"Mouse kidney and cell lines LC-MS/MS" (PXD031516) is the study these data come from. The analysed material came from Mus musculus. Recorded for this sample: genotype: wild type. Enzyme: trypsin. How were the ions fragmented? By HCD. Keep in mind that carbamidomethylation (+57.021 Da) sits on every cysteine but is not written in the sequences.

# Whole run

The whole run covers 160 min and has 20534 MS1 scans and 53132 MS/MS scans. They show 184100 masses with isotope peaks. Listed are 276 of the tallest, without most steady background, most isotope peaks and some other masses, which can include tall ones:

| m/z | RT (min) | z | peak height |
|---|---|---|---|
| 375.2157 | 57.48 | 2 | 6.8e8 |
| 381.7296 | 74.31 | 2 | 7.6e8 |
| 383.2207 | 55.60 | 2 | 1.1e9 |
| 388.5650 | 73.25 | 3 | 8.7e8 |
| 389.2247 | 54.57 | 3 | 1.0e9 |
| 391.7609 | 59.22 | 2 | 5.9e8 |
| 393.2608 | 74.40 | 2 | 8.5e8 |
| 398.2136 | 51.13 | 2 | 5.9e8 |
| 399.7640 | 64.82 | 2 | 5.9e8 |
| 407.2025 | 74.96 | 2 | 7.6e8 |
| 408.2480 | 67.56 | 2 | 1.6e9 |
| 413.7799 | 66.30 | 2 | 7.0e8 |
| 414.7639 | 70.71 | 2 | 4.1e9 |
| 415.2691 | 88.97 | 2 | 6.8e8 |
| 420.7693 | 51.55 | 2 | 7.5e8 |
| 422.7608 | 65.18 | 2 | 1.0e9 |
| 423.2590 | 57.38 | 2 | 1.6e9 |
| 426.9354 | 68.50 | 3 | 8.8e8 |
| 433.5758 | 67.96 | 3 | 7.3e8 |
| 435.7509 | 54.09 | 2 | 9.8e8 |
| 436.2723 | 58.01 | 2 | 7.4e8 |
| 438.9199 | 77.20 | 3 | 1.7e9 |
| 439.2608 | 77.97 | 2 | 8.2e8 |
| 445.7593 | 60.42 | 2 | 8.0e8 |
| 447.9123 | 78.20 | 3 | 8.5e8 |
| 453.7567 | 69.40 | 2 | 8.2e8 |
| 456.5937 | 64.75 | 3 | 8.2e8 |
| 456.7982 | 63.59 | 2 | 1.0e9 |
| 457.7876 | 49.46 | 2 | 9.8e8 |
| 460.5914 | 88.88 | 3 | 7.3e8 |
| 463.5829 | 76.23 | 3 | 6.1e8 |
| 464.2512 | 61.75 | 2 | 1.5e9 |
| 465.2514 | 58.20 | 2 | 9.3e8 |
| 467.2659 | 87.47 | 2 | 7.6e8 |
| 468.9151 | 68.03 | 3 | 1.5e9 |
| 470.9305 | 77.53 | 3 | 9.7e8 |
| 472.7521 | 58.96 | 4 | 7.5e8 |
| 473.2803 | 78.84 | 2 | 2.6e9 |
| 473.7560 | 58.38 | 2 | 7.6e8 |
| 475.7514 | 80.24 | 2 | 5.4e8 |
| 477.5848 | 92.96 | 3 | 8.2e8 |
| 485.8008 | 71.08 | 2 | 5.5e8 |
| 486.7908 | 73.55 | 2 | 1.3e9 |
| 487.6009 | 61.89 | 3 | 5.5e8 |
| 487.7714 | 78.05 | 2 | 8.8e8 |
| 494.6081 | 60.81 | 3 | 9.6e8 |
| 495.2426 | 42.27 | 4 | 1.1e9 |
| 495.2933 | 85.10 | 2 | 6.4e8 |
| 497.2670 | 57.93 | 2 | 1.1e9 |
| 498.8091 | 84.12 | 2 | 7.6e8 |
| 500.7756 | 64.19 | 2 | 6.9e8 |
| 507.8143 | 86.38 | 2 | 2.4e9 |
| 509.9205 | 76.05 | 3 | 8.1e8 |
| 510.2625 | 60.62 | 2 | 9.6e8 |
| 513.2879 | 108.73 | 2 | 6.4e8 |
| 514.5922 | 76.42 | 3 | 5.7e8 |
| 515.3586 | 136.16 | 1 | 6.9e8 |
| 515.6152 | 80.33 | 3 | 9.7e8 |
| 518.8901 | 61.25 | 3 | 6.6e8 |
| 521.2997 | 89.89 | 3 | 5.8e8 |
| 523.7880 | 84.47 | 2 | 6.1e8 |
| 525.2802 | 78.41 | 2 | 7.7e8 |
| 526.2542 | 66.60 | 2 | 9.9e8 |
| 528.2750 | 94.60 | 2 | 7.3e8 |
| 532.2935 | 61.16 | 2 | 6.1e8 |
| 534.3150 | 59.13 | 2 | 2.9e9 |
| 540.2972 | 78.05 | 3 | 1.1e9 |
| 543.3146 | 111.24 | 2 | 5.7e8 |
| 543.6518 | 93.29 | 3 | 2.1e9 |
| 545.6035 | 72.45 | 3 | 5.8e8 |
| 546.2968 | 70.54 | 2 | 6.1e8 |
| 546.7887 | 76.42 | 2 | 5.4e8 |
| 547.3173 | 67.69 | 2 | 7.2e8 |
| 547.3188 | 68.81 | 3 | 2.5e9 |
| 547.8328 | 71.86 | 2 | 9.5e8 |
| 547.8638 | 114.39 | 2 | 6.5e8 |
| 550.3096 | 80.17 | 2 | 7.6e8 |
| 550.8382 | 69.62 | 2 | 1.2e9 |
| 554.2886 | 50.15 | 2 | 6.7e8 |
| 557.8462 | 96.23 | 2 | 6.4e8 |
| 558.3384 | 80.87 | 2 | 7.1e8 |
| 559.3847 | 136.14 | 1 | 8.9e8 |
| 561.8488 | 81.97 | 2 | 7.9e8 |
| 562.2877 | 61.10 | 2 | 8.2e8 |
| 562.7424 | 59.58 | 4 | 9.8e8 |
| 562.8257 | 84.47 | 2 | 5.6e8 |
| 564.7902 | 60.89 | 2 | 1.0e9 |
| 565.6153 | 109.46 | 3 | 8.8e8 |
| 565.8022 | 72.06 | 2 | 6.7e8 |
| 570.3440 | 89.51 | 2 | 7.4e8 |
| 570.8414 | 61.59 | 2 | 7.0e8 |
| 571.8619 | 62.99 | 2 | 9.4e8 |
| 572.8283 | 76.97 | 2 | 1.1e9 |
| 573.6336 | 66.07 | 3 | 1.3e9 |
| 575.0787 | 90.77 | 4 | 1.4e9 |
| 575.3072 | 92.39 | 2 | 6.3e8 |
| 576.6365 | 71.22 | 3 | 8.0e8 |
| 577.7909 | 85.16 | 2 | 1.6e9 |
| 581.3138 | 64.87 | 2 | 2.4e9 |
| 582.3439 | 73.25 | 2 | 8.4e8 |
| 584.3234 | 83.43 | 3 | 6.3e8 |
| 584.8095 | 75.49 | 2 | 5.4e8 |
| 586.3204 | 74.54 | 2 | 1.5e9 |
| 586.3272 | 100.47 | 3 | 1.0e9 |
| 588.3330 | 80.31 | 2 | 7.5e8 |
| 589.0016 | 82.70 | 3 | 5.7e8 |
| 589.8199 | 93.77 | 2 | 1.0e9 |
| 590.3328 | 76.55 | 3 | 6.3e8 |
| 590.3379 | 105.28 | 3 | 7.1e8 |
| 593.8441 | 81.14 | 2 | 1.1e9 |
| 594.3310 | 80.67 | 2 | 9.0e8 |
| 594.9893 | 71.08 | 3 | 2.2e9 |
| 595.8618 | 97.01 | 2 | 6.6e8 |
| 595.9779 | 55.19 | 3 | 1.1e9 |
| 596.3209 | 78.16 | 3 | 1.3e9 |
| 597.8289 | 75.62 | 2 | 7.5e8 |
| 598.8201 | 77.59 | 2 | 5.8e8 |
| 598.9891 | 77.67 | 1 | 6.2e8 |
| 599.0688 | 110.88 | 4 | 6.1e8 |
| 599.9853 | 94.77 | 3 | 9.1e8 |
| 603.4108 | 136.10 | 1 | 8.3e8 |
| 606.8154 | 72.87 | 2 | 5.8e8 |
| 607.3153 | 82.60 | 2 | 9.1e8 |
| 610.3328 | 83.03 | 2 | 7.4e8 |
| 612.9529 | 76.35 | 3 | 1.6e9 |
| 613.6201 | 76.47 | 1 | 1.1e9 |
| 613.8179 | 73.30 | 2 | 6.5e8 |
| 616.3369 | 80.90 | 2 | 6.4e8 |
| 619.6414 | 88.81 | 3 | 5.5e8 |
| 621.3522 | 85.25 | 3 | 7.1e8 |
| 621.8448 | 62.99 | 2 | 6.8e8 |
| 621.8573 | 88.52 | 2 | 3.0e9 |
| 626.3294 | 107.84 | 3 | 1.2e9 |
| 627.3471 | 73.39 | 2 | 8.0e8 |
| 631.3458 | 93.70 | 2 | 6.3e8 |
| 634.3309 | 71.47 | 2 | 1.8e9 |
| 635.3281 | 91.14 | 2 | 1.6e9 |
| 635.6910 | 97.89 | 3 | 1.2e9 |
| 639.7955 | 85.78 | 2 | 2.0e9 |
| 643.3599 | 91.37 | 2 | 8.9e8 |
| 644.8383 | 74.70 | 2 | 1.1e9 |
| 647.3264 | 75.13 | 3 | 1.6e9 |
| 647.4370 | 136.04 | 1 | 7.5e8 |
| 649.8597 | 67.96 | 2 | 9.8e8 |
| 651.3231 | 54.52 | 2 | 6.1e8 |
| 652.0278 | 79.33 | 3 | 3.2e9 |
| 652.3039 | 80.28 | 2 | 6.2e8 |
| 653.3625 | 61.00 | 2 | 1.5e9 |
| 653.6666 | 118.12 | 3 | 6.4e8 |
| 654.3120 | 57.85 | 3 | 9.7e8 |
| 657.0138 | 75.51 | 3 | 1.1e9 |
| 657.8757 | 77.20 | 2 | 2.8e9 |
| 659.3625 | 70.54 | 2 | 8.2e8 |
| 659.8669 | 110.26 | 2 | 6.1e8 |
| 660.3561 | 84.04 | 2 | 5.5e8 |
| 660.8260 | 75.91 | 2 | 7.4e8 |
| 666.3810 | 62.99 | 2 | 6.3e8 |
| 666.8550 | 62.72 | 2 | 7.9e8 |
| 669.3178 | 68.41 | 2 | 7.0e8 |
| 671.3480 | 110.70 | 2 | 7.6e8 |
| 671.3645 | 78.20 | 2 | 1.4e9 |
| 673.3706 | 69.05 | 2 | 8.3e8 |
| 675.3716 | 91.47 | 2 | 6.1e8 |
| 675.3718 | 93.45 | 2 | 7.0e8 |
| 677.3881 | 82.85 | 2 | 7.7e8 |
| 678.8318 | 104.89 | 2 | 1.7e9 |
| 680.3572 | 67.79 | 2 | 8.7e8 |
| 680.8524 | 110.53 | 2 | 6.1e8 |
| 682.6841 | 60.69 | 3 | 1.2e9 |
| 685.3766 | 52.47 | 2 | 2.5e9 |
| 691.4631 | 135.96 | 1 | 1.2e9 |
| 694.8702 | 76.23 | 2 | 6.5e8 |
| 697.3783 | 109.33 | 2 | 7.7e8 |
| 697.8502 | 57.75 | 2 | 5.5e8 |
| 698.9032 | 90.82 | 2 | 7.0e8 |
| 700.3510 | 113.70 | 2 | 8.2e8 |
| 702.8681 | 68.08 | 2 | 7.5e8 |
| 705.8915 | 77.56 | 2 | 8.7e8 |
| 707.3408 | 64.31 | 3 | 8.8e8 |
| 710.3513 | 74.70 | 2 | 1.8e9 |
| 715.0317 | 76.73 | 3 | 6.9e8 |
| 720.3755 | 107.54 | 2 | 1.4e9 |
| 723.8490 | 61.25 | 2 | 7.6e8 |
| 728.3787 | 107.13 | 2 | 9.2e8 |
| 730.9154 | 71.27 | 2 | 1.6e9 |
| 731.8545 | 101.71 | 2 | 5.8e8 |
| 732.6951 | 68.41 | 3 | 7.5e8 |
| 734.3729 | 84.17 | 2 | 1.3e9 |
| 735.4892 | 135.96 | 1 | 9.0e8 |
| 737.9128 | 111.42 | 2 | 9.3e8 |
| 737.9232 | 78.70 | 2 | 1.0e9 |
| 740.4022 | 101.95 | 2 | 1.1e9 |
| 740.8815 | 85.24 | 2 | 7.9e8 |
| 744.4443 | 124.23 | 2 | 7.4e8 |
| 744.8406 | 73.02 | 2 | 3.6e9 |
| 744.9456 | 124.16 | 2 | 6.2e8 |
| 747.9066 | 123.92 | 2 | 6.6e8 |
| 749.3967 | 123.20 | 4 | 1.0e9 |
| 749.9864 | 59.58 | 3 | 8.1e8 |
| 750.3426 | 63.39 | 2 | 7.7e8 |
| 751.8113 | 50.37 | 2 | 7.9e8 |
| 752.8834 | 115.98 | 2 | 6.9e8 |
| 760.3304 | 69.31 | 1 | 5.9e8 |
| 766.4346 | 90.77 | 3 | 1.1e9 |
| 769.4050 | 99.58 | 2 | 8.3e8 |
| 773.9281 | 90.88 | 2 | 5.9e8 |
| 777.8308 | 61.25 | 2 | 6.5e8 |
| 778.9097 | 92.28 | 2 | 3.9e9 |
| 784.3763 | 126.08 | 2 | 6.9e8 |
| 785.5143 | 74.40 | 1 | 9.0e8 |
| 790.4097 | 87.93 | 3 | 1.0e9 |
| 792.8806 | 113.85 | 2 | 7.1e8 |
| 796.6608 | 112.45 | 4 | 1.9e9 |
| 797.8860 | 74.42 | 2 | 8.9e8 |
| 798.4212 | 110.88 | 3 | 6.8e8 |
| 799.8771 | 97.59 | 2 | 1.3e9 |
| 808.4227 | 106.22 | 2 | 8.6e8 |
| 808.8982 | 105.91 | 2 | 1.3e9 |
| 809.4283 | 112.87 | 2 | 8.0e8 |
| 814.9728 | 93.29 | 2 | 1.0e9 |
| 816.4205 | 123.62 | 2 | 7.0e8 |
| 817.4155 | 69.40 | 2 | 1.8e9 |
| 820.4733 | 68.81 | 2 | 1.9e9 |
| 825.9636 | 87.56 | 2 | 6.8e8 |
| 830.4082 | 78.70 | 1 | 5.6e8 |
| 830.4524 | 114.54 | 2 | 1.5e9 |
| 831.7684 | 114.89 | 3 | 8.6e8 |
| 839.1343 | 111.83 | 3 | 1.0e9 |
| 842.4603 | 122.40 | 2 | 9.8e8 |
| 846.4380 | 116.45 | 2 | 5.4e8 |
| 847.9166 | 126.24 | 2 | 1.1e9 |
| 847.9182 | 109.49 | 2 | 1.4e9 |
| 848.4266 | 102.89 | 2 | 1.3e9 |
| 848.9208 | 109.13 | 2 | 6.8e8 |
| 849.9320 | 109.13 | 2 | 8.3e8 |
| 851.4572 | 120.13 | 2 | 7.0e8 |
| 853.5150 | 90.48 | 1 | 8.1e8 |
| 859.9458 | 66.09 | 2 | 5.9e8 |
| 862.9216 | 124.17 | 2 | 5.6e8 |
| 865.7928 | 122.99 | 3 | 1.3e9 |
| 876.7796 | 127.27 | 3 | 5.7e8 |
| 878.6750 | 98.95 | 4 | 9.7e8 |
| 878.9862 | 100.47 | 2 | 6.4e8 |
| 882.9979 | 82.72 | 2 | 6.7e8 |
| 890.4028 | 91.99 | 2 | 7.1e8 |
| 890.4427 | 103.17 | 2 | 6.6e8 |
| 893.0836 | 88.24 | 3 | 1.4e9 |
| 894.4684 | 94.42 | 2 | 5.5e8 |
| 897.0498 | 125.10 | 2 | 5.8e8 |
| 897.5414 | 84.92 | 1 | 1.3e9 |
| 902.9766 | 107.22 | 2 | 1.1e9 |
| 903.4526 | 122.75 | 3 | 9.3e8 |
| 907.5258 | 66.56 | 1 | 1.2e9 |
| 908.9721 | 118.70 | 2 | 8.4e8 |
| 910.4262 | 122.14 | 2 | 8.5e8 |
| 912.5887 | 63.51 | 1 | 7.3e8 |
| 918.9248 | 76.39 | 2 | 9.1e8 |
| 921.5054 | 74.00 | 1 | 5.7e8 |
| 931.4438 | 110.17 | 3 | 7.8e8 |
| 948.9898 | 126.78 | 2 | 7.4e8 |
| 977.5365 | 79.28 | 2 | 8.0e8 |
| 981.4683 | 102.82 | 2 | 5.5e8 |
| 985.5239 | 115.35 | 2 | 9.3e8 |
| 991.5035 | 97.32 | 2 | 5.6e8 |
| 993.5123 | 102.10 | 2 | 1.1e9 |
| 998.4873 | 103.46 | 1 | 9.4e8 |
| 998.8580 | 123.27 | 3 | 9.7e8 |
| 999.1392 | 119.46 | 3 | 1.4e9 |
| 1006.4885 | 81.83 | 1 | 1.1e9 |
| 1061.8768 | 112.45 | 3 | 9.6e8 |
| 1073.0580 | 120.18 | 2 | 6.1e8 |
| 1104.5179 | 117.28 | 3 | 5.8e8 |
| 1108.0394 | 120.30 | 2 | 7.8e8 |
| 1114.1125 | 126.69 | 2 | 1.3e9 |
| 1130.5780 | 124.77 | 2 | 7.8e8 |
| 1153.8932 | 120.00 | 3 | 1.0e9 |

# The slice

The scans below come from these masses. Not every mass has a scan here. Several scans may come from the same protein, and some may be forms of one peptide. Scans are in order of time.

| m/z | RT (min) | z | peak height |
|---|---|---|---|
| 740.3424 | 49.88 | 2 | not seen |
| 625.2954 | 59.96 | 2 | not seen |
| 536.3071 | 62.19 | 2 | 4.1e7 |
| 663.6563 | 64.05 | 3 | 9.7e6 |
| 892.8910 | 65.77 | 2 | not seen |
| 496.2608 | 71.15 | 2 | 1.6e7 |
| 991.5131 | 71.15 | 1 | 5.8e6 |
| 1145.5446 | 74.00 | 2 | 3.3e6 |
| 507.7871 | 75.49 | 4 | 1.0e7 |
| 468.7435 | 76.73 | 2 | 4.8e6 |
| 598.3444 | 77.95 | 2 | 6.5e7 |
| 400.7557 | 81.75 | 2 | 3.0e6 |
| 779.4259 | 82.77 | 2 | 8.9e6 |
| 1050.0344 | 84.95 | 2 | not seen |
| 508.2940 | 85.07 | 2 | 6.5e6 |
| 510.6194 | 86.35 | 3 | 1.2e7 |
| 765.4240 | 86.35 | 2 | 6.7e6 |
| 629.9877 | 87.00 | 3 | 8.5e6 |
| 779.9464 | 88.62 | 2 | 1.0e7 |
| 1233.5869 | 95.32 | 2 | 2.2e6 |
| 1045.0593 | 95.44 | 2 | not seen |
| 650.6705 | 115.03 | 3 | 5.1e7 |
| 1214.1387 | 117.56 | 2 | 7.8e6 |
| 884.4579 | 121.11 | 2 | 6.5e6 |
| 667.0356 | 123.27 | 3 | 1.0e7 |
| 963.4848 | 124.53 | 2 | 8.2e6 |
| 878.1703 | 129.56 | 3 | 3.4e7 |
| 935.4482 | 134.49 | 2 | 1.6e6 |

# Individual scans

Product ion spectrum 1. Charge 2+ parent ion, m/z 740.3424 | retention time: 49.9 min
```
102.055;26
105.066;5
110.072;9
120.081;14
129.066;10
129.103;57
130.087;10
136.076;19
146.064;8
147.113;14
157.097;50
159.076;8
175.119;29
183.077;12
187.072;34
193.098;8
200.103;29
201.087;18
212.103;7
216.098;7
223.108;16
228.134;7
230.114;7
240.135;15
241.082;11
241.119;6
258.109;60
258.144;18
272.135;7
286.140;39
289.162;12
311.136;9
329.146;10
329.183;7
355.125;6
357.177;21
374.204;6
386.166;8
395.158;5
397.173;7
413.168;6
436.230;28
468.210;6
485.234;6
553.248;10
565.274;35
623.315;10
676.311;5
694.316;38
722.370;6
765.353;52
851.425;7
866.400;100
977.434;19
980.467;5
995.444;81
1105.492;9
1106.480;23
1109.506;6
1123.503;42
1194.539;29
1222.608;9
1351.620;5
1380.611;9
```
Putative IDs:
- VGEAQETAEEFNR (very high, 99%)
From: Cyclin-D1-binding protein 1 (Ccndbp1, Q3TVC7)
Peak annotations: 102.055 imm. E | 120.081 imm. F | 129.103 a2 | 157.097 b2 | 159.076 int. GE-CO | 175.119 y1 | 183.077 int. EA-H2O | 187.072 int. GE | 200.103 int. AQ | 201.087 int. EA | 230.114 int. QE-CO | 258.109 int. QE | 258.144 a3 | 272.135 y2-NH3 | 286.140 b3 | 289.162 y2 | 311.136 int. EAQ-H2O | 329.146 int. EAQ | 329.183 a4 | 357.177 b4 | 386.166 int. GEAQ | 436.230 y3 | 468.210 b5-NH3 | 485.234 b5 | 553.248 y9-H2O++ | 565.274 y4 | 676.311 y5-H2O | 694.316 y5 | 765.353 y6 | 866.400 y7 | 977.434 y8-H2O | 995.444 y8 | 1105.492 y9-H2O | 1106.480 y9-NH3 | 1123.503 y9 | 1194.539 y10 | 1380.611 y12
Likely interfering peptide: KELEEEVSNFQK, charge 2, m/z 740.37; its peaks: 147.113 y1 | 623.315 y5 | 851.425 y7 | 980.467 y8 | 1109.506 y9

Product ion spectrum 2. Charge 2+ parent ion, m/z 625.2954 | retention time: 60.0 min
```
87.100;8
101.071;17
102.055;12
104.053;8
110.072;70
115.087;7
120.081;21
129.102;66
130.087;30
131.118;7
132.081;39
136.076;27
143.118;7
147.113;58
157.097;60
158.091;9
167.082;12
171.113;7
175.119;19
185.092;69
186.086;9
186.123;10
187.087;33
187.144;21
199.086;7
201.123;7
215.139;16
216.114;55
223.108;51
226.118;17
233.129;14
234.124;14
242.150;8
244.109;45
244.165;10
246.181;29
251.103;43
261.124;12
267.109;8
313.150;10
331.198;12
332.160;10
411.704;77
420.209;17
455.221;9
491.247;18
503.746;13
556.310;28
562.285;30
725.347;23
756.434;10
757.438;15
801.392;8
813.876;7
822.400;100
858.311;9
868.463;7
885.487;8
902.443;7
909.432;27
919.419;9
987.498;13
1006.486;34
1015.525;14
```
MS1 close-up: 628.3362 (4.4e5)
Putative IDs:
- GWPSPYAASGEK (very high, 99%)
From: A-kinase anchor protein 1, mitochondrial (Akap1, O08715)
Peak annotations: 102.055 imm. E | 129.102 y1-H2O | 130.087 y1-NH3 | 136.076 imm. Y | 147.113 y1 | 216.114 a2 | 244.109 b2 | 332.160 int. PYA | 411.704 y8++ | 420.209 y4 | 455.221 y9++ | 491.247 y5 | 503.746 y10++ | 562.285 y6 | 725.347 y7 | 822.400 y8 | 909.432 y9 | 1006.486 y10

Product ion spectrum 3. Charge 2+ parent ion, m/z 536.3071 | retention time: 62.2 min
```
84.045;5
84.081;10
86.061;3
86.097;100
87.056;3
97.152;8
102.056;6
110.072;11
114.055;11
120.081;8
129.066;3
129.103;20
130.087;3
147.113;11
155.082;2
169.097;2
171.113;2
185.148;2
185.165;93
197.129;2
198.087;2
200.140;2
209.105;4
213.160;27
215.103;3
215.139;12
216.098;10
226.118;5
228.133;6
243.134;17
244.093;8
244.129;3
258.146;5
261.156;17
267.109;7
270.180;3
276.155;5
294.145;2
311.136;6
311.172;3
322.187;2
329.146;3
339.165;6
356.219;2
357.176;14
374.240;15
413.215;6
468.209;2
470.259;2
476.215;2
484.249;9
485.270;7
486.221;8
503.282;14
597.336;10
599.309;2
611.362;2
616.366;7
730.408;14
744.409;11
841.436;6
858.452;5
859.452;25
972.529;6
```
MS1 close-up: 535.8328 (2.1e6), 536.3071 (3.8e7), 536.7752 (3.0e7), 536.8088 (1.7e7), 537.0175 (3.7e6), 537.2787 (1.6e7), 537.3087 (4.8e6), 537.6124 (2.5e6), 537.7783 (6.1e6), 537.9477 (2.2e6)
Putative IDs:
- VLENIELNK (very high, 99%)
From: Eukaryotic translation initiation factor 3 subunit L (Eif3l, Q8QZY1)
Peak annotations: 84.045 imm. E-H2O | 84.081 imm. K-NH3 | 86.097 imm. L/I | 87.056 imm. N | 102.056 imm. E | 129.103 y1-H2O | 130.087 y1-NH3 | 147.113 y1 | 185.165 a2 | 200.140 int. NI-CO | 213.160 b2 | 215.139 int. LE-CO | 216.098 int. EN-CO | 228.133 int. NI | 243.134 int. LE | 244.093 int. EN | 244.129 y2-NH3 | 261.156 y2 | 339.165 int. LEN-H2O | 356.219 int. IEL | 357.176 int. LEN | 374.240 y3 | 470.259 int. LENI | 485.270 y4-H2O | 486.221 int. ENIE | 503.282 y4 | 616.366 y5 | 730.408 y6 | 841.436 y7-H2O | 859.452 y7 | 972.529 y8

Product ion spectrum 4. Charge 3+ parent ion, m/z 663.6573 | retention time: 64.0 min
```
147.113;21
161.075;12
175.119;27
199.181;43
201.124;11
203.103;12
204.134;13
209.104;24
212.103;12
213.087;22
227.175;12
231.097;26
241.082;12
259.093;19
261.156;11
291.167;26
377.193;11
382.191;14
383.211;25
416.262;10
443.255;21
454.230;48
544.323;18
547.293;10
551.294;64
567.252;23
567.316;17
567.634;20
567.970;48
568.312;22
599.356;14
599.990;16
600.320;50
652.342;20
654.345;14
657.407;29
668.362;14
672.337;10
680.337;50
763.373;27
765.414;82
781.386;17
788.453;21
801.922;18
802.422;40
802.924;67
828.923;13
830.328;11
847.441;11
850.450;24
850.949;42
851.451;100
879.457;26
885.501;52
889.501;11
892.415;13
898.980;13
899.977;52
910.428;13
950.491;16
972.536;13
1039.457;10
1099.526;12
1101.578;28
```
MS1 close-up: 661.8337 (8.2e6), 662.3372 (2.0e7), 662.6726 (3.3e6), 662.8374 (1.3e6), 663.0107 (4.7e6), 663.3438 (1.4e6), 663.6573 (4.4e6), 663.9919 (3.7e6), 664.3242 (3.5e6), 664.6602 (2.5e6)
Putative IDs: no reliable match
Part of the spectrum fits: GKEDEGEEAASPMLQIQR, charge 3, m/z 663.32; its peaks: 175.119 y1 | 416.262 y3 | 544.323 y4 | 657.407 y5 | 885.501 y7 | 972.536 y8

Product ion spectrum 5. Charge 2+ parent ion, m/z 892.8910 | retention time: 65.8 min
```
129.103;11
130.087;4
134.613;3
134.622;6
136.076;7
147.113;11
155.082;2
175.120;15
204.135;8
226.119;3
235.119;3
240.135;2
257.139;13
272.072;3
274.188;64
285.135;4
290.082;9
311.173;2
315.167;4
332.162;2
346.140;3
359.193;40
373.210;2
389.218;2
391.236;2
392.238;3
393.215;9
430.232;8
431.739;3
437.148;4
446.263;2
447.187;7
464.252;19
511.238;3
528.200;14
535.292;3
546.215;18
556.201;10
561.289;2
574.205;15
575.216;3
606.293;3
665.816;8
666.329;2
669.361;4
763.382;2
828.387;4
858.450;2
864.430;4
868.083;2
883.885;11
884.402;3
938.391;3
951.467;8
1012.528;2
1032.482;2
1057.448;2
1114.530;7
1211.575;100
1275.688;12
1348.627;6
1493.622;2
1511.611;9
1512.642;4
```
Putative IDs:
- ECFHPYSTCITDVR (very high, 99%)
From: N-acylneuraminate-9-phosphatase (Nanp, Q9CPT3)
Peak annotations: 136.076 imm. Y | 175.120 y1 | 235.119 int. HP | 257.139 int. FH-CO | 272.072 b2-H2O | 274.188 y2 | 285.135 int. FH | 290.082 b2 | 389.218 y3 | 437.148 b3 | 546.215 a4 | 556.201 b4-H2O | 574.205 b4 | 606.293 y10++ | 665.816 y11-H2O++ | 763.382 y6 | 864.430 y7 | 883.885 p-H2O++ | 951.467 y8 | 1114.530 y9 | 1211.575 y10 | 1348.627 y11 | 1511.611 b12

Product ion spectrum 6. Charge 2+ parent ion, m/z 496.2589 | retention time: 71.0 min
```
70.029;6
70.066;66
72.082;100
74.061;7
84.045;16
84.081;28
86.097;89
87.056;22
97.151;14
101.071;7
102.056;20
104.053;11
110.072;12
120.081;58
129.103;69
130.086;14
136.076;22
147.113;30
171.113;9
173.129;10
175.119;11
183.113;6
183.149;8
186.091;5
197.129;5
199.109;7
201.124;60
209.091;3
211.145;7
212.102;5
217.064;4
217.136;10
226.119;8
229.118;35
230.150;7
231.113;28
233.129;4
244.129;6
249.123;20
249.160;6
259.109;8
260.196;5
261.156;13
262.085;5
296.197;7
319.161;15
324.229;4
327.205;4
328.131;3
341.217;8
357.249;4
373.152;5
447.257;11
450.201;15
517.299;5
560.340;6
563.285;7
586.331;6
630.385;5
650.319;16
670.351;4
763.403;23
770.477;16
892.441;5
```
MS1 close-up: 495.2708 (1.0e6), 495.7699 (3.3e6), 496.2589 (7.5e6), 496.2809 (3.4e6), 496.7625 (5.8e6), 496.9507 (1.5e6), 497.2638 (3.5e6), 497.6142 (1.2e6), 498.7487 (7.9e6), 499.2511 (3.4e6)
Putative IDs:
- VELSLMGDK (very high, 99%)
From: A-kinase anchor protein 1, mitochondrial (Akap1, O08715)
Peak annotations: 72.082 imm. V | 84.045 imm. E-H2O | 84.081 imm. K-NH3 | 86.097 imm. L/I | 102.056 imm. E | 104.053 imm. M | 129.103 y1-H2O | 130.086 y1-NH3 | 147.113 y1 | 201.124 a2 | 229.118 b2 | 244.129 y2-H2O | 319.161 y3 | 450.201 y4 | 563.285 y5 | 650.319 y6 | 763.403 y7 | 892.441 y8

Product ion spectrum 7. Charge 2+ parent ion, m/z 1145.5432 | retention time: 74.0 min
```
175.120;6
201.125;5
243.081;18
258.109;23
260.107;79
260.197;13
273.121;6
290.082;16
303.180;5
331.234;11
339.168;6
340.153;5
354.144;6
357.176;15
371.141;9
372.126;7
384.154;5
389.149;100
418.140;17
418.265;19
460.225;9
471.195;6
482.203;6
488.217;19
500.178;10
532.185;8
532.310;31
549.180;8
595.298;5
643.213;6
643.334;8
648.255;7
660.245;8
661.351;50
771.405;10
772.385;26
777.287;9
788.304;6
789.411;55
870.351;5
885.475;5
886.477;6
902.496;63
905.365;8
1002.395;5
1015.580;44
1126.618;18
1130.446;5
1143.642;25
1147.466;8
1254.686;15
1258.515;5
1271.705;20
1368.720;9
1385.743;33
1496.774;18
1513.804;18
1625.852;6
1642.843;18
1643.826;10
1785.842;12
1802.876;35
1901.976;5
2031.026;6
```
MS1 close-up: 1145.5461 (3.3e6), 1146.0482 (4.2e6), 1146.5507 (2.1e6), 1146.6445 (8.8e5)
Putative IDs:
- MQEVCEQNQQLLQENSAIK (very high, 99%)
From: Chromosome-associated kinesin KIF4 (Kif4, P33174)
Peak annotations: 243.081 b2-NH3 | 258.109 int. QE | 260.107 b2 | 260.197 y2 | 273.121 int. NSA | 290.082 int. CE | 331.234 y3 | 339.168 int. QEV-H2O | 357.176 int. QEV | 371.141 b3-H2O | 372.126 b3-NH3 | 389.149 b3 | 418.140 int. CEQ | 418.265 y4 | 460.225 a4 | 471.195 b4-NH3 | 488.217 b4 | 532.185 int. CEQN | 532.310 y5 | 643.334 y6-H2O | 648.255 b5 | 661.351 y6 | 771.405 y7-H2O | 772.385 y7-NH3 | 777.287 b6 | 789.411 y7 | 885.475 y8-NH3 | 902.496 y8 | 1015.580 y9 | 1126.618 y10-NH3 | 1143.642 y10 | 1147.466 b9 | 1254.686 y11-NH3 | 1271.705 y11 | 1368.720 y12-NH3 | 1385.743 y12 | 1496.774 y13-NH3 | 1513.804 y13 | 1642.843 y14 | 1785.842 y15-NH3 | 1802.876 y15

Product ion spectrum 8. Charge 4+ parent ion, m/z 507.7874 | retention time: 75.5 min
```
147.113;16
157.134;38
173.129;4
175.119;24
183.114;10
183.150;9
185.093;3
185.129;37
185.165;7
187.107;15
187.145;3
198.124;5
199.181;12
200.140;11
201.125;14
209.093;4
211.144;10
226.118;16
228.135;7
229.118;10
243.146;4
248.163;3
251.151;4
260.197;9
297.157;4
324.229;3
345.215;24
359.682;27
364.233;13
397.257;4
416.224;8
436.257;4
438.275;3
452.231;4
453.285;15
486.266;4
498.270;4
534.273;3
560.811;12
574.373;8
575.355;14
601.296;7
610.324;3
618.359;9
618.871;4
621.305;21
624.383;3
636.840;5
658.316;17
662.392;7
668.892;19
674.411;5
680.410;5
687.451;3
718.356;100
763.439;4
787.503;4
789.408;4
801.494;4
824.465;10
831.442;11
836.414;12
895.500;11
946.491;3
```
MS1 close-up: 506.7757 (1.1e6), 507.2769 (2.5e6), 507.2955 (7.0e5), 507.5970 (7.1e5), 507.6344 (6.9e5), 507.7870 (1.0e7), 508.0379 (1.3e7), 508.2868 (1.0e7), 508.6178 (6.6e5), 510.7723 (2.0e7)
Putative IDs:
- NKPIINIDPQAAELNHLK (very high, 99%)
From: Chromosome-associated kinesin KIF4 (Kif4, P33174)
Peak annotations: 147.113 y1 | 226.118 b2-NH3 | 243.146 b2 | 260.197 y2 | 397.257 y3 | 436.257 b4-NH3 | 453.285 b4 | 560.811 y10++ | 624.383 y5 | 680.410 b6 | 824.465 y7 | 895.500 y8

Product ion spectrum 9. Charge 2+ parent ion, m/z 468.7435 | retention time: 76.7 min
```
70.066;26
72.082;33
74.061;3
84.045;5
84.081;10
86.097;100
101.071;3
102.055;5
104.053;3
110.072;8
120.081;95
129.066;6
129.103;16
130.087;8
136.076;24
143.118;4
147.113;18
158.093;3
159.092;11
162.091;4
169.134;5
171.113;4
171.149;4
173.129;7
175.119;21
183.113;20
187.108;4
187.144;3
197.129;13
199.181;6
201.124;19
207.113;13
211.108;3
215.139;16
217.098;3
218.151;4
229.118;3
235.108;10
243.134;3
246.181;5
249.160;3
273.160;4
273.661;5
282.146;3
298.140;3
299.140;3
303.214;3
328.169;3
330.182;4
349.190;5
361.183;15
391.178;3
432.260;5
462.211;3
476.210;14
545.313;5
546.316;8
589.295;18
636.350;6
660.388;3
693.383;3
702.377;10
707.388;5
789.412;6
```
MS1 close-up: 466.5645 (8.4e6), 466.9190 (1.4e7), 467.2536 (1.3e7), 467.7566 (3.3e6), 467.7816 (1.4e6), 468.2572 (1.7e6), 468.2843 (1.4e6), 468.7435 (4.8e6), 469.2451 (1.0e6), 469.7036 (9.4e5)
Putative IDs:
- FSILDADR (very high, 99%)
From: Phospholipid scramblase 3 (Plscr3, Q9JIZ9)
Peak annotations: 86.097 imm. L/I | 120.081 imm. F | 158.093 y1-NH3 | 173.129 int. SI-CO | 175.119 y1 | 183.113 int. SI-H2O | 201.124 int. SI | 207.113 a2 | 217.098 b2-H2O | 229.118 int. LD | 235.108 b2 | 330.182 b3-H2O | 361.183 y3 | 476.210 y4 | 589.295 y5 | 702.377 y6 | 789.412 y7

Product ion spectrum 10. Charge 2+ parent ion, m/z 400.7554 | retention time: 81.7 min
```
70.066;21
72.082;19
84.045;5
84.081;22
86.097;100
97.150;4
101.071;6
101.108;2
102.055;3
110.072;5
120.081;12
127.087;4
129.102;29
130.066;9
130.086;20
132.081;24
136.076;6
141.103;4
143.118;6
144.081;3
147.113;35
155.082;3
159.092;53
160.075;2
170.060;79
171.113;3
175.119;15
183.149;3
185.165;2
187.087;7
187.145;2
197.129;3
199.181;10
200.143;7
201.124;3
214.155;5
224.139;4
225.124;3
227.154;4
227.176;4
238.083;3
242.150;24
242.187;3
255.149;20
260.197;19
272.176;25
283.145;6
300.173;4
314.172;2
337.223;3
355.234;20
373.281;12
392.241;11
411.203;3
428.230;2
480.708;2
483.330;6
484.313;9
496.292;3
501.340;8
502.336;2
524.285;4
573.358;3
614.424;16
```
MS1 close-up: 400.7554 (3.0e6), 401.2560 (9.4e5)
Putative IDs:
- WIAGIIK (high, 90%)
- WLAGLLK (very low, 10%)
From: MBT domain-containing protein 1 (Mbtd1, Q6P5G3) (or a close relative)
Peak annotations under the best match: 84.081 imm. K-NH3 | 86.097 imm. L/I | 101.108 imm. K | 129.102 y1-H2O | 130.086 y1-NH3 | 143.118 int. GI-CO | 147.113 y1 | 159.092 imm. W | 171.113 int. GI | 199.181 int. II-CO | 227.176 int. II | 242.150 int. IAG | 242.187 y2-H2O | 260.197 y2 | 272.176 a2 | 300.173 b2 | 355.234 int. IAGI | 373.281 y3 | 392.241 p-NH3++ | 428.230 b4 | 484.313 y5-NH3 | 501.340 y5 | 614.424 y6

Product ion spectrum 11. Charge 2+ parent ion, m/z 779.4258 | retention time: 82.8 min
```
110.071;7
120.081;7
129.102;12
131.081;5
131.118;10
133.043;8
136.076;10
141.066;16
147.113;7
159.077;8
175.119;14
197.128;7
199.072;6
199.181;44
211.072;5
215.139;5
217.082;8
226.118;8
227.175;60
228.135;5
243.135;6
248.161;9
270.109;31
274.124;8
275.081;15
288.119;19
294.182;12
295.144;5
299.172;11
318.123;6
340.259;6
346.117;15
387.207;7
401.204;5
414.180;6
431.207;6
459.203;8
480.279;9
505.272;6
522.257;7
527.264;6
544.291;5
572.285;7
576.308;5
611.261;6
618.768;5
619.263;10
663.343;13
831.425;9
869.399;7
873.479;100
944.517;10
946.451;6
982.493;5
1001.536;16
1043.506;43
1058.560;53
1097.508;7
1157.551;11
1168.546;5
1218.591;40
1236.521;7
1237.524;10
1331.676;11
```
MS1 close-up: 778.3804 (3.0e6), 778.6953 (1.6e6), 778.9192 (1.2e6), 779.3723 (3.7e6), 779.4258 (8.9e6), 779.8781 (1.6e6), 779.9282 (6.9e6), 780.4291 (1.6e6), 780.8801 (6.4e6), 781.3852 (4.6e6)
Putative IDs:
- LLLCGGAPLSATTQR (very high, 99%)
From: Fatty acid CoA ligase Acsl3 (Acsl3, Q9CZW4)
Peak annotations: 133.043 imm. C(cam) | 175.119 y1 | 199.181 a2 | 226.118 int. GAP | 227.175 b2 | 274.124 int. LC | 275.081 int. CGG | 340.259 b3 | 346.117 int. CGGA | 387.207 int. LLC | 505.272 y4 | 576.308 y5 | 663.343 y6 | 873.479 y8 | 944.517 y9 | 1001.536 y10 | 1058.560 y11 | 1218.591 y12 | 1331.676 y13
Likely interfering peptide: ASELNPDSTYSVFK, charge 2, m/z 779.38; its peaks: 147.113 y1 | 159.077 b2 | 288.119 b3 | 294.182 y2 | 401.204 b4 | 480.279 y4 | 831.425 y7 | 946.451 y8 | 1043.506 y9 | 1157.551 y10

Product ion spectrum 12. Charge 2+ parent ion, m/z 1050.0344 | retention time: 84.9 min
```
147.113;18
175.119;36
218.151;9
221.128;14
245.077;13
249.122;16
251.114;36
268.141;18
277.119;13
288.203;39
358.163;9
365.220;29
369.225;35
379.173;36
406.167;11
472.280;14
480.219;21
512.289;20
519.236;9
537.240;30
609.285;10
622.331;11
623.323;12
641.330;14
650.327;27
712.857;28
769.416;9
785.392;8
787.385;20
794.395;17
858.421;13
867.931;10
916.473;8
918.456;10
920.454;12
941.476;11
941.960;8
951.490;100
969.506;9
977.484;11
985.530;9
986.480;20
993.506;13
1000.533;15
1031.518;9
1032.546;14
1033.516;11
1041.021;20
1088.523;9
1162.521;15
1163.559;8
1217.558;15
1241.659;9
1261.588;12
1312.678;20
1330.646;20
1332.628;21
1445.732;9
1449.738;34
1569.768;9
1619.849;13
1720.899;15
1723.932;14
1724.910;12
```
Putative IDs:
- [Acetyl]-AHQTGIHATEELKEFFAK (very high, 99%)
From: Twinfilin-2 (Twf2, Q9Z0P5)
Peak annotations: 147.113 y1 | 218.151 y2 | 249.122 int. EF-CO | 251.114 b2 | 277.119 int. EF | 365.220 y3 | 379.173 b3 | 480.219 b4 | 512.289 y4 | 519.236 b5-H2O | 537.240 b5 | 609.285 b11++ | 622.331 a6 | 623.323 y5-H2O | 641.330 y5 | 650.327 b6 | 769.416 y6 | 785.392 b14-H2O++ | 787.385 b7 | 794.395 b14++ | 858.421 b8 | 867.931 b15++ | 916.473 y16-NH3++ | 941.476 b16++ | 993.506 y17++ | 1041.021 p-H2O++ | 1088.523 b10 | 1217.558 b11 | 1241.659 y10 | 1312.678 y11 | 1330.646 b12 | 1449.738 y12 | 1569.768 b14-H2O | 1619.849 y14 | 1720.899 y15

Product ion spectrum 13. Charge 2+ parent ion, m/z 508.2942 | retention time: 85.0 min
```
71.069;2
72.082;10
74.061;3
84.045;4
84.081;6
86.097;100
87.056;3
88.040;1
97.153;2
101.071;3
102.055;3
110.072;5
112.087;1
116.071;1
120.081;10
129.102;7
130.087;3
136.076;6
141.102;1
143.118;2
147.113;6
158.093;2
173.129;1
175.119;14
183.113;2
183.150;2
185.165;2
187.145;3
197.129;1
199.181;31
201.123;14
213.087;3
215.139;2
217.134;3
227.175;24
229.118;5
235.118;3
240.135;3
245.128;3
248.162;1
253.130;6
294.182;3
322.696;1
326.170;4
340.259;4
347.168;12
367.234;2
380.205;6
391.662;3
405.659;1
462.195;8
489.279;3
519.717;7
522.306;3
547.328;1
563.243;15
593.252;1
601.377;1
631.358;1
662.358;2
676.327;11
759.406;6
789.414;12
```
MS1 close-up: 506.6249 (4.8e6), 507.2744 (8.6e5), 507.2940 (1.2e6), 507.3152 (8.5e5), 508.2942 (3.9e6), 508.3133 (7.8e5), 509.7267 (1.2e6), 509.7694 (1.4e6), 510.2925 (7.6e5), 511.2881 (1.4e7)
Putative IDs:
- LLLLTN[Deamidated]GDR (very high, 99%)
From: N-acylneuraminate-9-phosphatase (Nanp, Q9CPT3)
Peak annotations: 74.061 imm. T | 86.097 imm. L/I | 88.040 imm. D | 112.087 imm. R-NH3 | 158.093 y1-NH3 | 175.119 y1 | 187.145 int. LT-CO | 197.129 int. LT-H2O | 199.181 a2 | 215.139 int. LT | 227.175 b2 | 340.259 b3 | 347.168 y3 | 462.195 y4 | 563.243 y5 | 676.327 y6 | 789.414 y7

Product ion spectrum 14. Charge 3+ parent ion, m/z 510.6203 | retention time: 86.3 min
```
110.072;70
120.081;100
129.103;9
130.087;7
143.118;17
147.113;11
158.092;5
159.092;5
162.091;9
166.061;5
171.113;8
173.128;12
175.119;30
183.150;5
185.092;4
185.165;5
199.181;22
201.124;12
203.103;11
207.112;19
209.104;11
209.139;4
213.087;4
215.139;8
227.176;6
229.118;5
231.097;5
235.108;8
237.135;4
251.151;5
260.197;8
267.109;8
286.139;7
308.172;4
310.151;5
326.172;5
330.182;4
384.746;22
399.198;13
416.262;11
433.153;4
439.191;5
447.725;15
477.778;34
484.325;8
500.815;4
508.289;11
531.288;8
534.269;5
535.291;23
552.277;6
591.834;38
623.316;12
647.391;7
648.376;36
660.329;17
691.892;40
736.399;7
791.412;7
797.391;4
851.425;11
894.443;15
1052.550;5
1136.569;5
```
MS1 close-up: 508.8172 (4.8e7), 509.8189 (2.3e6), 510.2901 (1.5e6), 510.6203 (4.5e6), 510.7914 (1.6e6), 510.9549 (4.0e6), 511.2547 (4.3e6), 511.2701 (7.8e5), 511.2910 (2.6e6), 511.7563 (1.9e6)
Putative IDs:
- FSILDADRQPVLR (very high, 99%)
From: Phospholipid scramblase 3 (Plscr3, Q9JIZ9)
Peak annotations: 120.081 imm. F | 158.092 y1-NH3 | 173.128 int. SI-CO | 175.119 y1 | 199.181 int. IL-CO | 201.124 int. SI | 207.112 a2 | 227.176 int. IL | 229.118 int. LD | 235.108 b2 | 330.182 b3-H2O | 384.746 y6++ | 477.778 y8++ | 484.325 y4 | 535.291 y9++ | 591.834 y10++ | 648.376 y11++ | 691.892 y12++ | 1052.550 y9-NH3

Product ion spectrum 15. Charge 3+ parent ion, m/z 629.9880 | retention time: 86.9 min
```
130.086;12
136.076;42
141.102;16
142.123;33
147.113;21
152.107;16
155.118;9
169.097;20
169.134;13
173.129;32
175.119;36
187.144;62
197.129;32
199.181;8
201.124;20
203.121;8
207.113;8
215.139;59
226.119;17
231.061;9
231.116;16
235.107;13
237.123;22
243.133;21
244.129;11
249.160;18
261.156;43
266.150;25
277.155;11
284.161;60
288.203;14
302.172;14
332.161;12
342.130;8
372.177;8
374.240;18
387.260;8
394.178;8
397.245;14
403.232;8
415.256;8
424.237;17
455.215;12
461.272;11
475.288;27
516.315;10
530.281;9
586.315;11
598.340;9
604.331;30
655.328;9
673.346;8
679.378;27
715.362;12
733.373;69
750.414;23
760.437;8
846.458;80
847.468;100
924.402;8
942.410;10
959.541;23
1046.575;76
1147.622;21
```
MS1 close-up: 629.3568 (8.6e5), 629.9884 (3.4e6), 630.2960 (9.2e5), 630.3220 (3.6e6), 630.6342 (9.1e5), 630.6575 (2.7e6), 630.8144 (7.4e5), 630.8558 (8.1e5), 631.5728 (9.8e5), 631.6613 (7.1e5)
Putative IDs:
- DDEKTPQGAVPAYLLDR (very high, 99%)
From: Ribosome biogenesis protein NSA2 homolog (Nsa2, Q9CR47)
Peak annotations: 136.076 imm. Y | 175.119 y1 | 231.061 b2 | 332.161 int. PAY | 403.232 y3 | 424.237 y7++ | 516.315 y4 | 679.378 y5 | 750.414 y6 | 847.468 y7 | 924.402 b9-H2O | 942.410 b9

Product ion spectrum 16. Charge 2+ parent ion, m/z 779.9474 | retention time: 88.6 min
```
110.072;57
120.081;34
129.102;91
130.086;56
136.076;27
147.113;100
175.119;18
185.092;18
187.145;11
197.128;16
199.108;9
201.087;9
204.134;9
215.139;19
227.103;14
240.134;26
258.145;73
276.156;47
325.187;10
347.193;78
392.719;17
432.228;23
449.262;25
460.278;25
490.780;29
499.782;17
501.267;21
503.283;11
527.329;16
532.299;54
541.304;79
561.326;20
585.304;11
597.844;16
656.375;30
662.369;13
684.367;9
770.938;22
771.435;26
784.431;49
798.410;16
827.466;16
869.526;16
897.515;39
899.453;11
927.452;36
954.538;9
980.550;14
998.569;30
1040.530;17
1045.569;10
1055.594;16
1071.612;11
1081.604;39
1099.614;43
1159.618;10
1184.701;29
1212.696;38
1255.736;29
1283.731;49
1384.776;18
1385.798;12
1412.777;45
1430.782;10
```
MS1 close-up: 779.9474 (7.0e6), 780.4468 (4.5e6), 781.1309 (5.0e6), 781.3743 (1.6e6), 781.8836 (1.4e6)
Putative IDs:
- RGLSIEQLTTLAEK (very high, 99%)
From: Signal transducer and activator of transcription 3 (Stat3, P42227)
Peak annotations: 129.102 y1-H2O | 130.086 y1-NH3 | 147.113 y1 | 187.145 int. LT-CO | 197.128 int. LT-H2O | 201.087 int. AE | 215.139 int. LT | 258.145 y2-H2O | 276.156 y2 | 347.193 y3 | 392.719 b7++ | 449.262 b8++ | 460.278 y4 | 490.780 b9-H2O++ | 499.782 b9++ | 527.329 b5 | 541.304 b10-H2O++ | 561.326 y5 | 597.844 b11-H2O++ | 656.375 b6 | 662.369 y6 | 770.938 p-H2O++ | 771.435 p-NH3++ | 784.431 b7 | 869.526 a8 | 897.515 b8 | 980.550 b9-H2O | 998.569 b9 | 1071.612 a10 | 1081.604 b10-H2O | 1099.614 b10 | 1184.701 a11 | 1212.696 b11 | 1255.736 a12 | 1283.731 b12 | 1384.776 y13-H2O | 1412.777 b13

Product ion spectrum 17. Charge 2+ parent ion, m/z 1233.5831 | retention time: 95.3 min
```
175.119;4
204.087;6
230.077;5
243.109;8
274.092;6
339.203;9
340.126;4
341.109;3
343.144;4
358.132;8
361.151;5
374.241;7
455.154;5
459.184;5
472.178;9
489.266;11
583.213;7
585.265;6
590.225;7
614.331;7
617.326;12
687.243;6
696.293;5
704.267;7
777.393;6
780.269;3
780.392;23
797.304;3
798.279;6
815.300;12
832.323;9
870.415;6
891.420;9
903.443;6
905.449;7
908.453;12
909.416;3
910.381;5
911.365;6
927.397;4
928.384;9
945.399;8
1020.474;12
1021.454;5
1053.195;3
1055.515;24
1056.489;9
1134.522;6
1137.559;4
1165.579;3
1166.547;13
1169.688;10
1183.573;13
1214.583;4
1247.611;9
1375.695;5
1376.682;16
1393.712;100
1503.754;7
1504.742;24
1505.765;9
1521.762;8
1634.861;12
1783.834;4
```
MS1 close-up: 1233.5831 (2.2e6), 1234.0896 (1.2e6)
Putative IDs:
- MTQNDNQLQPIQFQYQDNIK (high, 90%)
From: Chromosome-associated kinesin KIF4 (Kif4, P33174)
Peak annotations: 230.077 int. ND | 243.109 int. QN | 339.203 int. LQP | 343.144 b3-H2O | 361.151 b3 | 374.241 y3 | 459.184 int. TQND | 472.178 int. QNDN | 489.266 y4 | 590.225 b5 | 614.331 int. PIQFQ | 617.326 y5 | 687.243 b6-NH3 | 704.267 b6 | 777.393 int. PIQFQY | 780.392 y6 | 815.300 b7-NH3 | 832.323 b7 | 891.420 y7-NH3 | 908.453 y7 | 927.397 b8-H2O | 928.384 b8-NH3 | 945.399 b8 | 1055.515 y8 | 1165.579 y9-H2O | 1166.547 y9-NH3 | 1183.573 y9 | 1375.695 y11-H2O | 1376.682 y11-NH3 | 1393.712 y11 | 1503.754 y12-H2O | 1504.742 y12-NH3 | 1521.762 y12 | 1634.861 y13

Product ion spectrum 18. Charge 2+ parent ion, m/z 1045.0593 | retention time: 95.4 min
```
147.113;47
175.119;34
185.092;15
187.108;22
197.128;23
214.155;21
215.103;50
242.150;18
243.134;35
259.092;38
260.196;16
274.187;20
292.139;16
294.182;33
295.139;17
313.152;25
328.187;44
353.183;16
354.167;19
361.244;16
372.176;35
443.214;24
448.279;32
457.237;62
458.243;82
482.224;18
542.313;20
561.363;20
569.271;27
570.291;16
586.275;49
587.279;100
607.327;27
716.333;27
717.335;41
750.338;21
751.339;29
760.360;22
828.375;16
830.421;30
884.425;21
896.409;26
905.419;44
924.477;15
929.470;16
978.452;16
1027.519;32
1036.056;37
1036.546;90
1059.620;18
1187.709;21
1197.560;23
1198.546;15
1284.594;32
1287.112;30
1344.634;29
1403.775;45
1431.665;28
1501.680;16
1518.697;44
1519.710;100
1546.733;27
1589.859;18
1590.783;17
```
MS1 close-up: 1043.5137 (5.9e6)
Putative IDs:
- QLEESVSEKEQQLLSTLK (very high, 99%)
From: Chromosome-associated kinesin KIF4 (Kif4, P33174)
Peak annotations: 147.113 y1 | 214.155 a2 | 242.150 b2 | 260.196 y2 | 353.183 b3-H2O | 354.167 b3-NH3 | 361.244 y3 | 372.176 int. LEE | 448.279 y4 | 482.224 b4-H2O | 561.363 y5 | 924.477 y16++ | 1036.056 p-H2O++ | 1036.546 p-NH3++ | 1059.620 y9 | 1187.709 y10 | 1403.775 y12 | 1589.859 y14

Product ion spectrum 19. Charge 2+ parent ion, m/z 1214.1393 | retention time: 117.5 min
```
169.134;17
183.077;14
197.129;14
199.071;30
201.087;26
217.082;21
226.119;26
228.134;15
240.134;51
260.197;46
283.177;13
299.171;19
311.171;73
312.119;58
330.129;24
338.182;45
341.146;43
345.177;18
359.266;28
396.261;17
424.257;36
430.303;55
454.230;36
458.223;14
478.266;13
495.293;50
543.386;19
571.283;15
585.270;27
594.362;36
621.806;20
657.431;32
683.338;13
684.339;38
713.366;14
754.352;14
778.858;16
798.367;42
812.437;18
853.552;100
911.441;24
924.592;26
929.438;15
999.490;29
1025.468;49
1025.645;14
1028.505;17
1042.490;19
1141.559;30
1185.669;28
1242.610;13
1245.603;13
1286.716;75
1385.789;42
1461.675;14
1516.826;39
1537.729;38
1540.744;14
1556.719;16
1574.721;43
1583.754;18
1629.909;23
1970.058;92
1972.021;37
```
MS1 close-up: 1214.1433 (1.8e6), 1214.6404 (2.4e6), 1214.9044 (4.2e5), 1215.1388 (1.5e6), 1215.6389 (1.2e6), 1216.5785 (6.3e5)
Putative IDs:
- [Acetyl]-ASEKPQDLMVTCTAPVNIAVIK (very high, 99%)
From: Diphosphomevalonate decarboxylase (Mvd, Q99JF5)
Peak annotations: 169.134 int. PV-CO | 183.077 b2-H2O | 197.129 int. PV | 199.071 int. SE-H2O | 201.087 b2 | 217.082 int. SE | 226.119 int. PQ | 228.134 int. NI | 260.197 y2 | 299.171 int. NIA | 311.171 int. PVN | 312.119 b3-H2O | 330.129 b3 | 341.146 int. PQD | 345.177 int. SEK | 359.266 y3 | 424.257 int. PVNI | 430.303 y4 | 454.230 int. PQDL | 458.223 b4 | 495.293 int. PVNIA | 543.386 y5 | 585.270 int. PQDLM | 594.362 int. PVNIAV | 621.806 b11++ | 657.431 y6 | 683.338 b6 | 684.339 int. PQDLMV | 778.858 b14-H2O++ | 798.367 b7 | 853.552 y8 | 911.441 b8 | 924.592 y9 | 999.490 b18++ | 1025.468 b9-NH3 | 1025.645 y10 | 1042.490 b9 | 1141.559 b10 | 1185.669 y11 | 1242.610 b11 | 1286.716 y12 | 1385.789 y13 | 1516.826 y14 | 1556.719 b14-H2O | 1574.721 b14 | 1629.909 y15 | 1970.058 y18

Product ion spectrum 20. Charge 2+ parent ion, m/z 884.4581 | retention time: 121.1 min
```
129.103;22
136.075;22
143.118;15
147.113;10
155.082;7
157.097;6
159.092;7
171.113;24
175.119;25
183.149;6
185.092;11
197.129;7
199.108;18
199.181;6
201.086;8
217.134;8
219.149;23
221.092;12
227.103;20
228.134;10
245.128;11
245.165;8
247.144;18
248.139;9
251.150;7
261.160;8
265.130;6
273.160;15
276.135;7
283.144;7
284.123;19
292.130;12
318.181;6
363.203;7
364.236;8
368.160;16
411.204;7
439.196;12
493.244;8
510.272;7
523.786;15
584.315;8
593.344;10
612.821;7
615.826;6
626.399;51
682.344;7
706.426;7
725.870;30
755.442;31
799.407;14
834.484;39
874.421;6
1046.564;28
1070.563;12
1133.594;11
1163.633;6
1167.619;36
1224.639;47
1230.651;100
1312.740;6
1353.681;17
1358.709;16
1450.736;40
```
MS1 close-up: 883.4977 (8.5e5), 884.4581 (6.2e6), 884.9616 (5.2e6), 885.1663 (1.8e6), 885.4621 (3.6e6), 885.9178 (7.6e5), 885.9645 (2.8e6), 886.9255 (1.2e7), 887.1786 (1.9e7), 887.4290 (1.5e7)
Putative IDs:
- VFYGAPSPDGALGTLFR (very high, 99%)
From: Probable inactive tRNA-specific adenosine deaminase-like protein 3 (Adat3, Q6PAT0)
Peak annotations: 136.075 imm. Y | 175.119 y1 | 219.149 a2 | 247.144 b2 | 292.130 int. YGA | 368.160 int. FYG | 439.196 int. FYGA | 523.786 y10++ | 593.344 y5 | 615.826 y12++ | 706.426 y6 | 834.484 y8 | 1046.564 y10 | 1133.594 y11 | 1230.651 y12 | 1358.709 y14
Likely interfering peptide: AVFPEGPWEEPLQLR, charge 2, m/z 884.46; its peaks: 171.113 b2 | 318.181 b3 | 626.399 y5 | 755.442 y6 | 1070.563 y8 | 1167.619 y9 | 1224.639 y10 | 1353.681 y11 | 1450.736 y12

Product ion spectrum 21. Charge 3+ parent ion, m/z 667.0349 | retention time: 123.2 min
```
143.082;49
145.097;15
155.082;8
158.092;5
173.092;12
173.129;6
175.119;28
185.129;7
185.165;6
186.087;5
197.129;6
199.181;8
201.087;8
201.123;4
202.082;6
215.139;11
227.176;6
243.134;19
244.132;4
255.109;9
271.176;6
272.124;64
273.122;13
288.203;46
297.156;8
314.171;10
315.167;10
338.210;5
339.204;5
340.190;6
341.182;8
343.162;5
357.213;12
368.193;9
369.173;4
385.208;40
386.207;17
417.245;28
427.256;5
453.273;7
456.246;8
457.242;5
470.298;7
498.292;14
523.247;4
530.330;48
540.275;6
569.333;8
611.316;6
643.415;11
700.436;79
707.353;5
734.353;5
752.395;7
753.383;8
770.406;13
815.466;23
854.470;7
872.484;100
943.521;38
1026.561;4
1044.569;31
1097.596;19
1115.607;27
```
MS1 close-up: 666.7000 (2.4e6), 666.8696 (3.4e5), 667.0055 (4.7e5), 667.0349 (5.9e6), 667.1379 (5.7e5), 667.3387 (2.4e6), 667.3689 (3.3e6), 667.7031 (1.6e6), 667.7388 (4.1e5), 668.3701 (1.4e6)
Putative IDs:
- AAELIANSLATAGDGLIELR with an M+1 precursor (high, 90%)
Peak annotations: 143.082 b2 | 145.097 int. AT-CO | 155.082 int. AT-H2O | 158.092 y1-NH3 | 173.092 int. AT | 173.129 int. SL-CO | 175.119 y1 | 185.129 int. IA | 186.087 int. AN | 199.181 int. LI-CO | 201.087 int. AE | 201.123 int. SL | 202.082 int. NS | 215.139 int. EL-CO | 227.176 int. LI | 243.134 int. EL | 244.132 a3 | 271.176 y2-NH3 | 272.124 b3 | 288.203 y2 | 297.156 int. NSL-H2O | 314.171 int. AEL | 315.167 int. NSL | 343.162 int. GDGL | 357.213 a4 | 385.208 b4 | 386.207 int. IANS | 417.245 y3 | 427.256 int. AELI | 470.298 a5 | 498.292 b5 | 530.330 y4 | 569.333 b6 | 643.415 y5 | 700.436 y6 | 752.395 b8-H2O | 753.383 b8-NH3 | 770.406 b8 | 815.466 y7 | 854.470 y8-H2O | 872.484 y8 | 943.521 y9 | 1026.561 y10-H2O | 1044.569 y10 | 1097.596 y11-H2O | 1115.607 y11

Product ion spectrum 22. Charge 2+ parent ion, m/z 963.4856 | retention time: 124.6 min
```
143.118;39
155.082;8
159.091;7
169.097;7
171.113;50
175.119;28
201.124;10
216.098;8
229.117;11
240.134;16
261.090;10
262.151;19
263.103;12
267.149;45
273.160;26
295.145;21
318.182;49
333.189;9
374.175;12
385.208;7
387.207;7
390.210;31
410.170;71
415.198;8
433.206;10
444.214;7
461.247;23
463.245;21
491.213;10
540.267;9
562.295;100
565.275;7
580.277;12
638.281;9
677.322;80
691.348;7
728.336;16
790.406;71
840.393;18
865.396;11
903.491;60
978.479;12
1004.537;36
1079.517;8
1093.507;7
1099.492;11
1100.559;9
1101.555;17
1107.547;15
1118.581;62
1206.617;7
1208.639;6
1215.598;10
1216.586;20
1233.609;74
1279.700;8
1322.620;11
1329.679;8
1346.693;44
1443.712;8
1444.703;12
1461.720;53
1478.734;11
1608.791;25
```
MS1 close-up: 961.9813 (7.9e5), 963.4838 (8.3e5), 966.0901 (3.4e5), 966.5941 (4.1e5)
Putative IDs:
- AVFFDLDNTLIDTAGASR (very high, 99%)
From: N-acylneuraminate-9-phosphatase (Nanp, Q9CPT3)
Peak annotations: 143.118 a2 | 171.113 b2 | 175.119 y1 | 201.124 int. DL-CO | 216.098 int. NT | 229.117 int. DL | 262.151 y2 | 263.103 int. FD | 267.149 int. FF-CO | 295.145 int. FF | 318.182 b3 | 333.189 y3 | 390.210 y4 | 410.170 int. FFD | 461.247 y5 | 491.213 int. FDLD | 562.295 y6 | 580.277 b5 | 677.322 y7 | 790.406 y8 | 903.491 y9 | 1004.537 y10 | 1101.555 y11-NH3 | 1118.581 y11 | 1215.598 y12-H2O | 1216.586 y12-NH3 | 1233.609 y12 | 1346.693 y13 | 1443.712 y14-H2O | 1444.703 y14-NH3 | 1461.720 y14 | 1608.791 y15

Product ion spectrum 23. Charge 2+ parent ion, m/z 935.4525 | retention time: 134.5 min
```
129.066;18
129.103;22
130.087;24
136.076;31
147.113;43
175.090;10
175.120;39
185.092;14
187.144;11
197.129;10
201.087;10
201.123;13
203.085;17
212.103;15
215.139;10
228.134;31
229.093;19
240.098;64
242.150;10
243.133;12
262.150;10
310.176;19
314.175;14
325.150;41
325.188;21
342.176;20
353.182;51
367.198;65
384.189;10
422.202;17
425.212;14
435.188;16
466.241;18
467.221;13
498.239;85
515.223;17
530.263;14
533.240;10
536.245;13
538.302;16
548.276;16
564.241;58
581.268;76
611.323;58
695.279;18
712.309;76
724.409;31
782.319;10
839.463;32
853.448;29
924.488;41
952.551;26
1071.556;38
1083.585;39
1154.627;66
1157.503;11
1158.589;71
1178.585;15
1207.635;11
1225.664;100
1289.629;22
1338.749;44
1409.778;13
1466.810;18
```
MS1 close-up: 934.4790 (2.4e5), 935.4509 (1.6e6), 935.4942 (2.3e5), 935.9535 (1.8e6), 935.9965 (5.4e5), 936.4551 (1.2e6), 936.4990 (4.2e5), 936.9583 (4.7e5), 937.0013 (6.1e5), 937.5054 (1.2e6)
Putative IDs:
- [Gln->pyro-Glu]-QQLNNMSFAEIIMGYK (very high, 99%)
From: Signal transducer and activator of transcription 3 (Stat3, P42227)
Peak annotations: 129.103 y1-H2O | 130.087 y1-NH3 | 136.076 imm. Y | 147.113 y1 | 201.087 int. AE | 212.103 a2 | 215.139 int. EI-CO | 228.134 int. LN | 229.093 int. NN | 240.098 b2 | 242.150 int. QL | 243.133 int. EI | 310.176 y2 | 325.188 a3 | 342.176 int. LNN | 353.182 b3 | 367.198 y3 | 435.188 int. SFAE | 467.221 b4 | 498.239 y4 | 564.241 b5-NH3 | 581.268 b5 | 611.323 y5 | 695.279 b6-NH3 | 712.309 b6 | 724.409 y6 | 782.319 b7-NH3 | 853.448 y7 | 924.488 y8 | 1071.556 y9 | 1158.589 y10 | 1289.629 y11

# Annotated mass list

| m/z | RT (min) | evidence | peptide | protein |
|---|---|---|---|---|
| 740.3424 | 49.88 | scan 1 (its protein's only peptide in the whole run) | VGEAQETAEEFNR | Ccndbp1 (rests on one peptide) |
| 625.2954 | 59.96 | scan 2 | GWPSPYAASGEK | Akap1 |
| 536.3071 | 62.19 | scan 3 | VLENIELNK | Eif3l |
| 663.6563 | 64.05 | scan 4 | unlabelled | - |
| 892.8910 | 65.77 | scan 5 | ECFHPYSTCITDVR | Nanp |
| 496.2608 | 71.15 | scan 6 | VELSLMGDK | Akap1 |
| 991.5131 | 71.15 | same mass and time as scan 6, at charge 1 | VELSLMGDK | Akap1 |
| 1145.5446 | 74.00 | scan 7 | MQEVCEQNQQLLQENSAIK | Kif4 |
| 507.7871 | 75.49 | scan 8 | NKPIINIDPQAAELNHLK | Kif4 |
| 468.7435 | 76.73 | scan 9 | FSILDADR | Plscr3 |
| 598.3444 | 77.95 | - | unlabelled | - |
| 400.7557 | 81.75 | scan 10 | WIAGIIK | Mbtd1 (or a close relative) |
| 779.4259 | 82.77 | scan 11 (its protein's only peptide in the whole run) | LLLCGGAPLSATTQR | Acsl3 (rests on one peptide) |
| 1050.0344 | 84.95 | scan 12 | [Acetyl]-AHQTGIHATEELKEFFAK | Twf2 |
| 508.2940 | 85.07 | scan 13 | LLLLTN[Deamidated]GDR | Nanp |
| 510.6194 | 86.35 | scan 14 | FSILDADRQPVLR | Plscr3 |
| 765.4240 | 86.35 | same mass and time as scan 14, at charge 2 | FSILDADRQPVLR | Plscr3 |
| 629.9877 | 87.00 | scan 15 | DDEKTPQGAVPAYLLDR | Nsa2 |
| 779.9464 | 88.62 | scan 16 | RGLSIEQLTTLAEK | Stat3 |
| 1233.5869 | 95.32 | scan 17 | MTQNDNQLQPIQFQYQDNIK | Kif4 |
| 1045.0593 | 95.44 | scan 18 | QLEESVSEKEQQLLSTLK | Kif4 |
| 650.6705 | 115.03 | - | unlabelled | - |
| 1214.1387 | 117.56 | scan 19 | [Acetyl]-ASEKPQDLMVTCTAPVNIAVIK | Mvd |
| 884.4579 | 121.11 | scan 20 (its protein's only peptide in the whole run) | VFYGAPSPDGALGTLFR | Adat3 (rests on one peptide) |
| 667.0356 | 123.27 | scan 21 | AAELIANSLATAGDGLIELR with an M+1 precursor | - |
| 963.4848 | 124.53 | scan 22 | AVFFDLDNTLIDTAGASR | Nanp |
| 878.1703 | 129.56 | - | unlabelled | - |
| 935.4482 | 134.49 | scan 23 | [Gln->pyro-Glu]-QQLNNMSFAEIIMGYK | Stat3 |

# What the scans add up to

- Scans 2 and 6: 2 peptides of A-kinase anchor protein 1, mitochondrial (Akap1, O08715). These scans cover residues 127-135 and 173-184 of its 857 residues.
- Scans 5, 13 and 22: 3 peptides of N-acylneuraminate-9-phosphatase (Nanp, Q9CPT3). These scans cover residues 8-25, 59-72 and 127-135 of its 248 residues.
- Scans 7, 8, 17 and 18: 4 peptides of Chromosome-associated kinesin KIF4 (Kif4, P33174). These scans cover residues 339-356, 544-563, 948-965 and 974-992 of its 1231 residues.
- Scans 9 and 14: 2 peptides of Phospholipid scramblase 3 (Plscr3, Q9JIZ9). These scans cover residues 195-207 of its 296 residues.
- Scans 16 and 23: 2 peptides of Signal transducer and activator of transcription 3 (Stat3, P42227). These scans cover residues 518-531 and 643-658 of its 770 residues.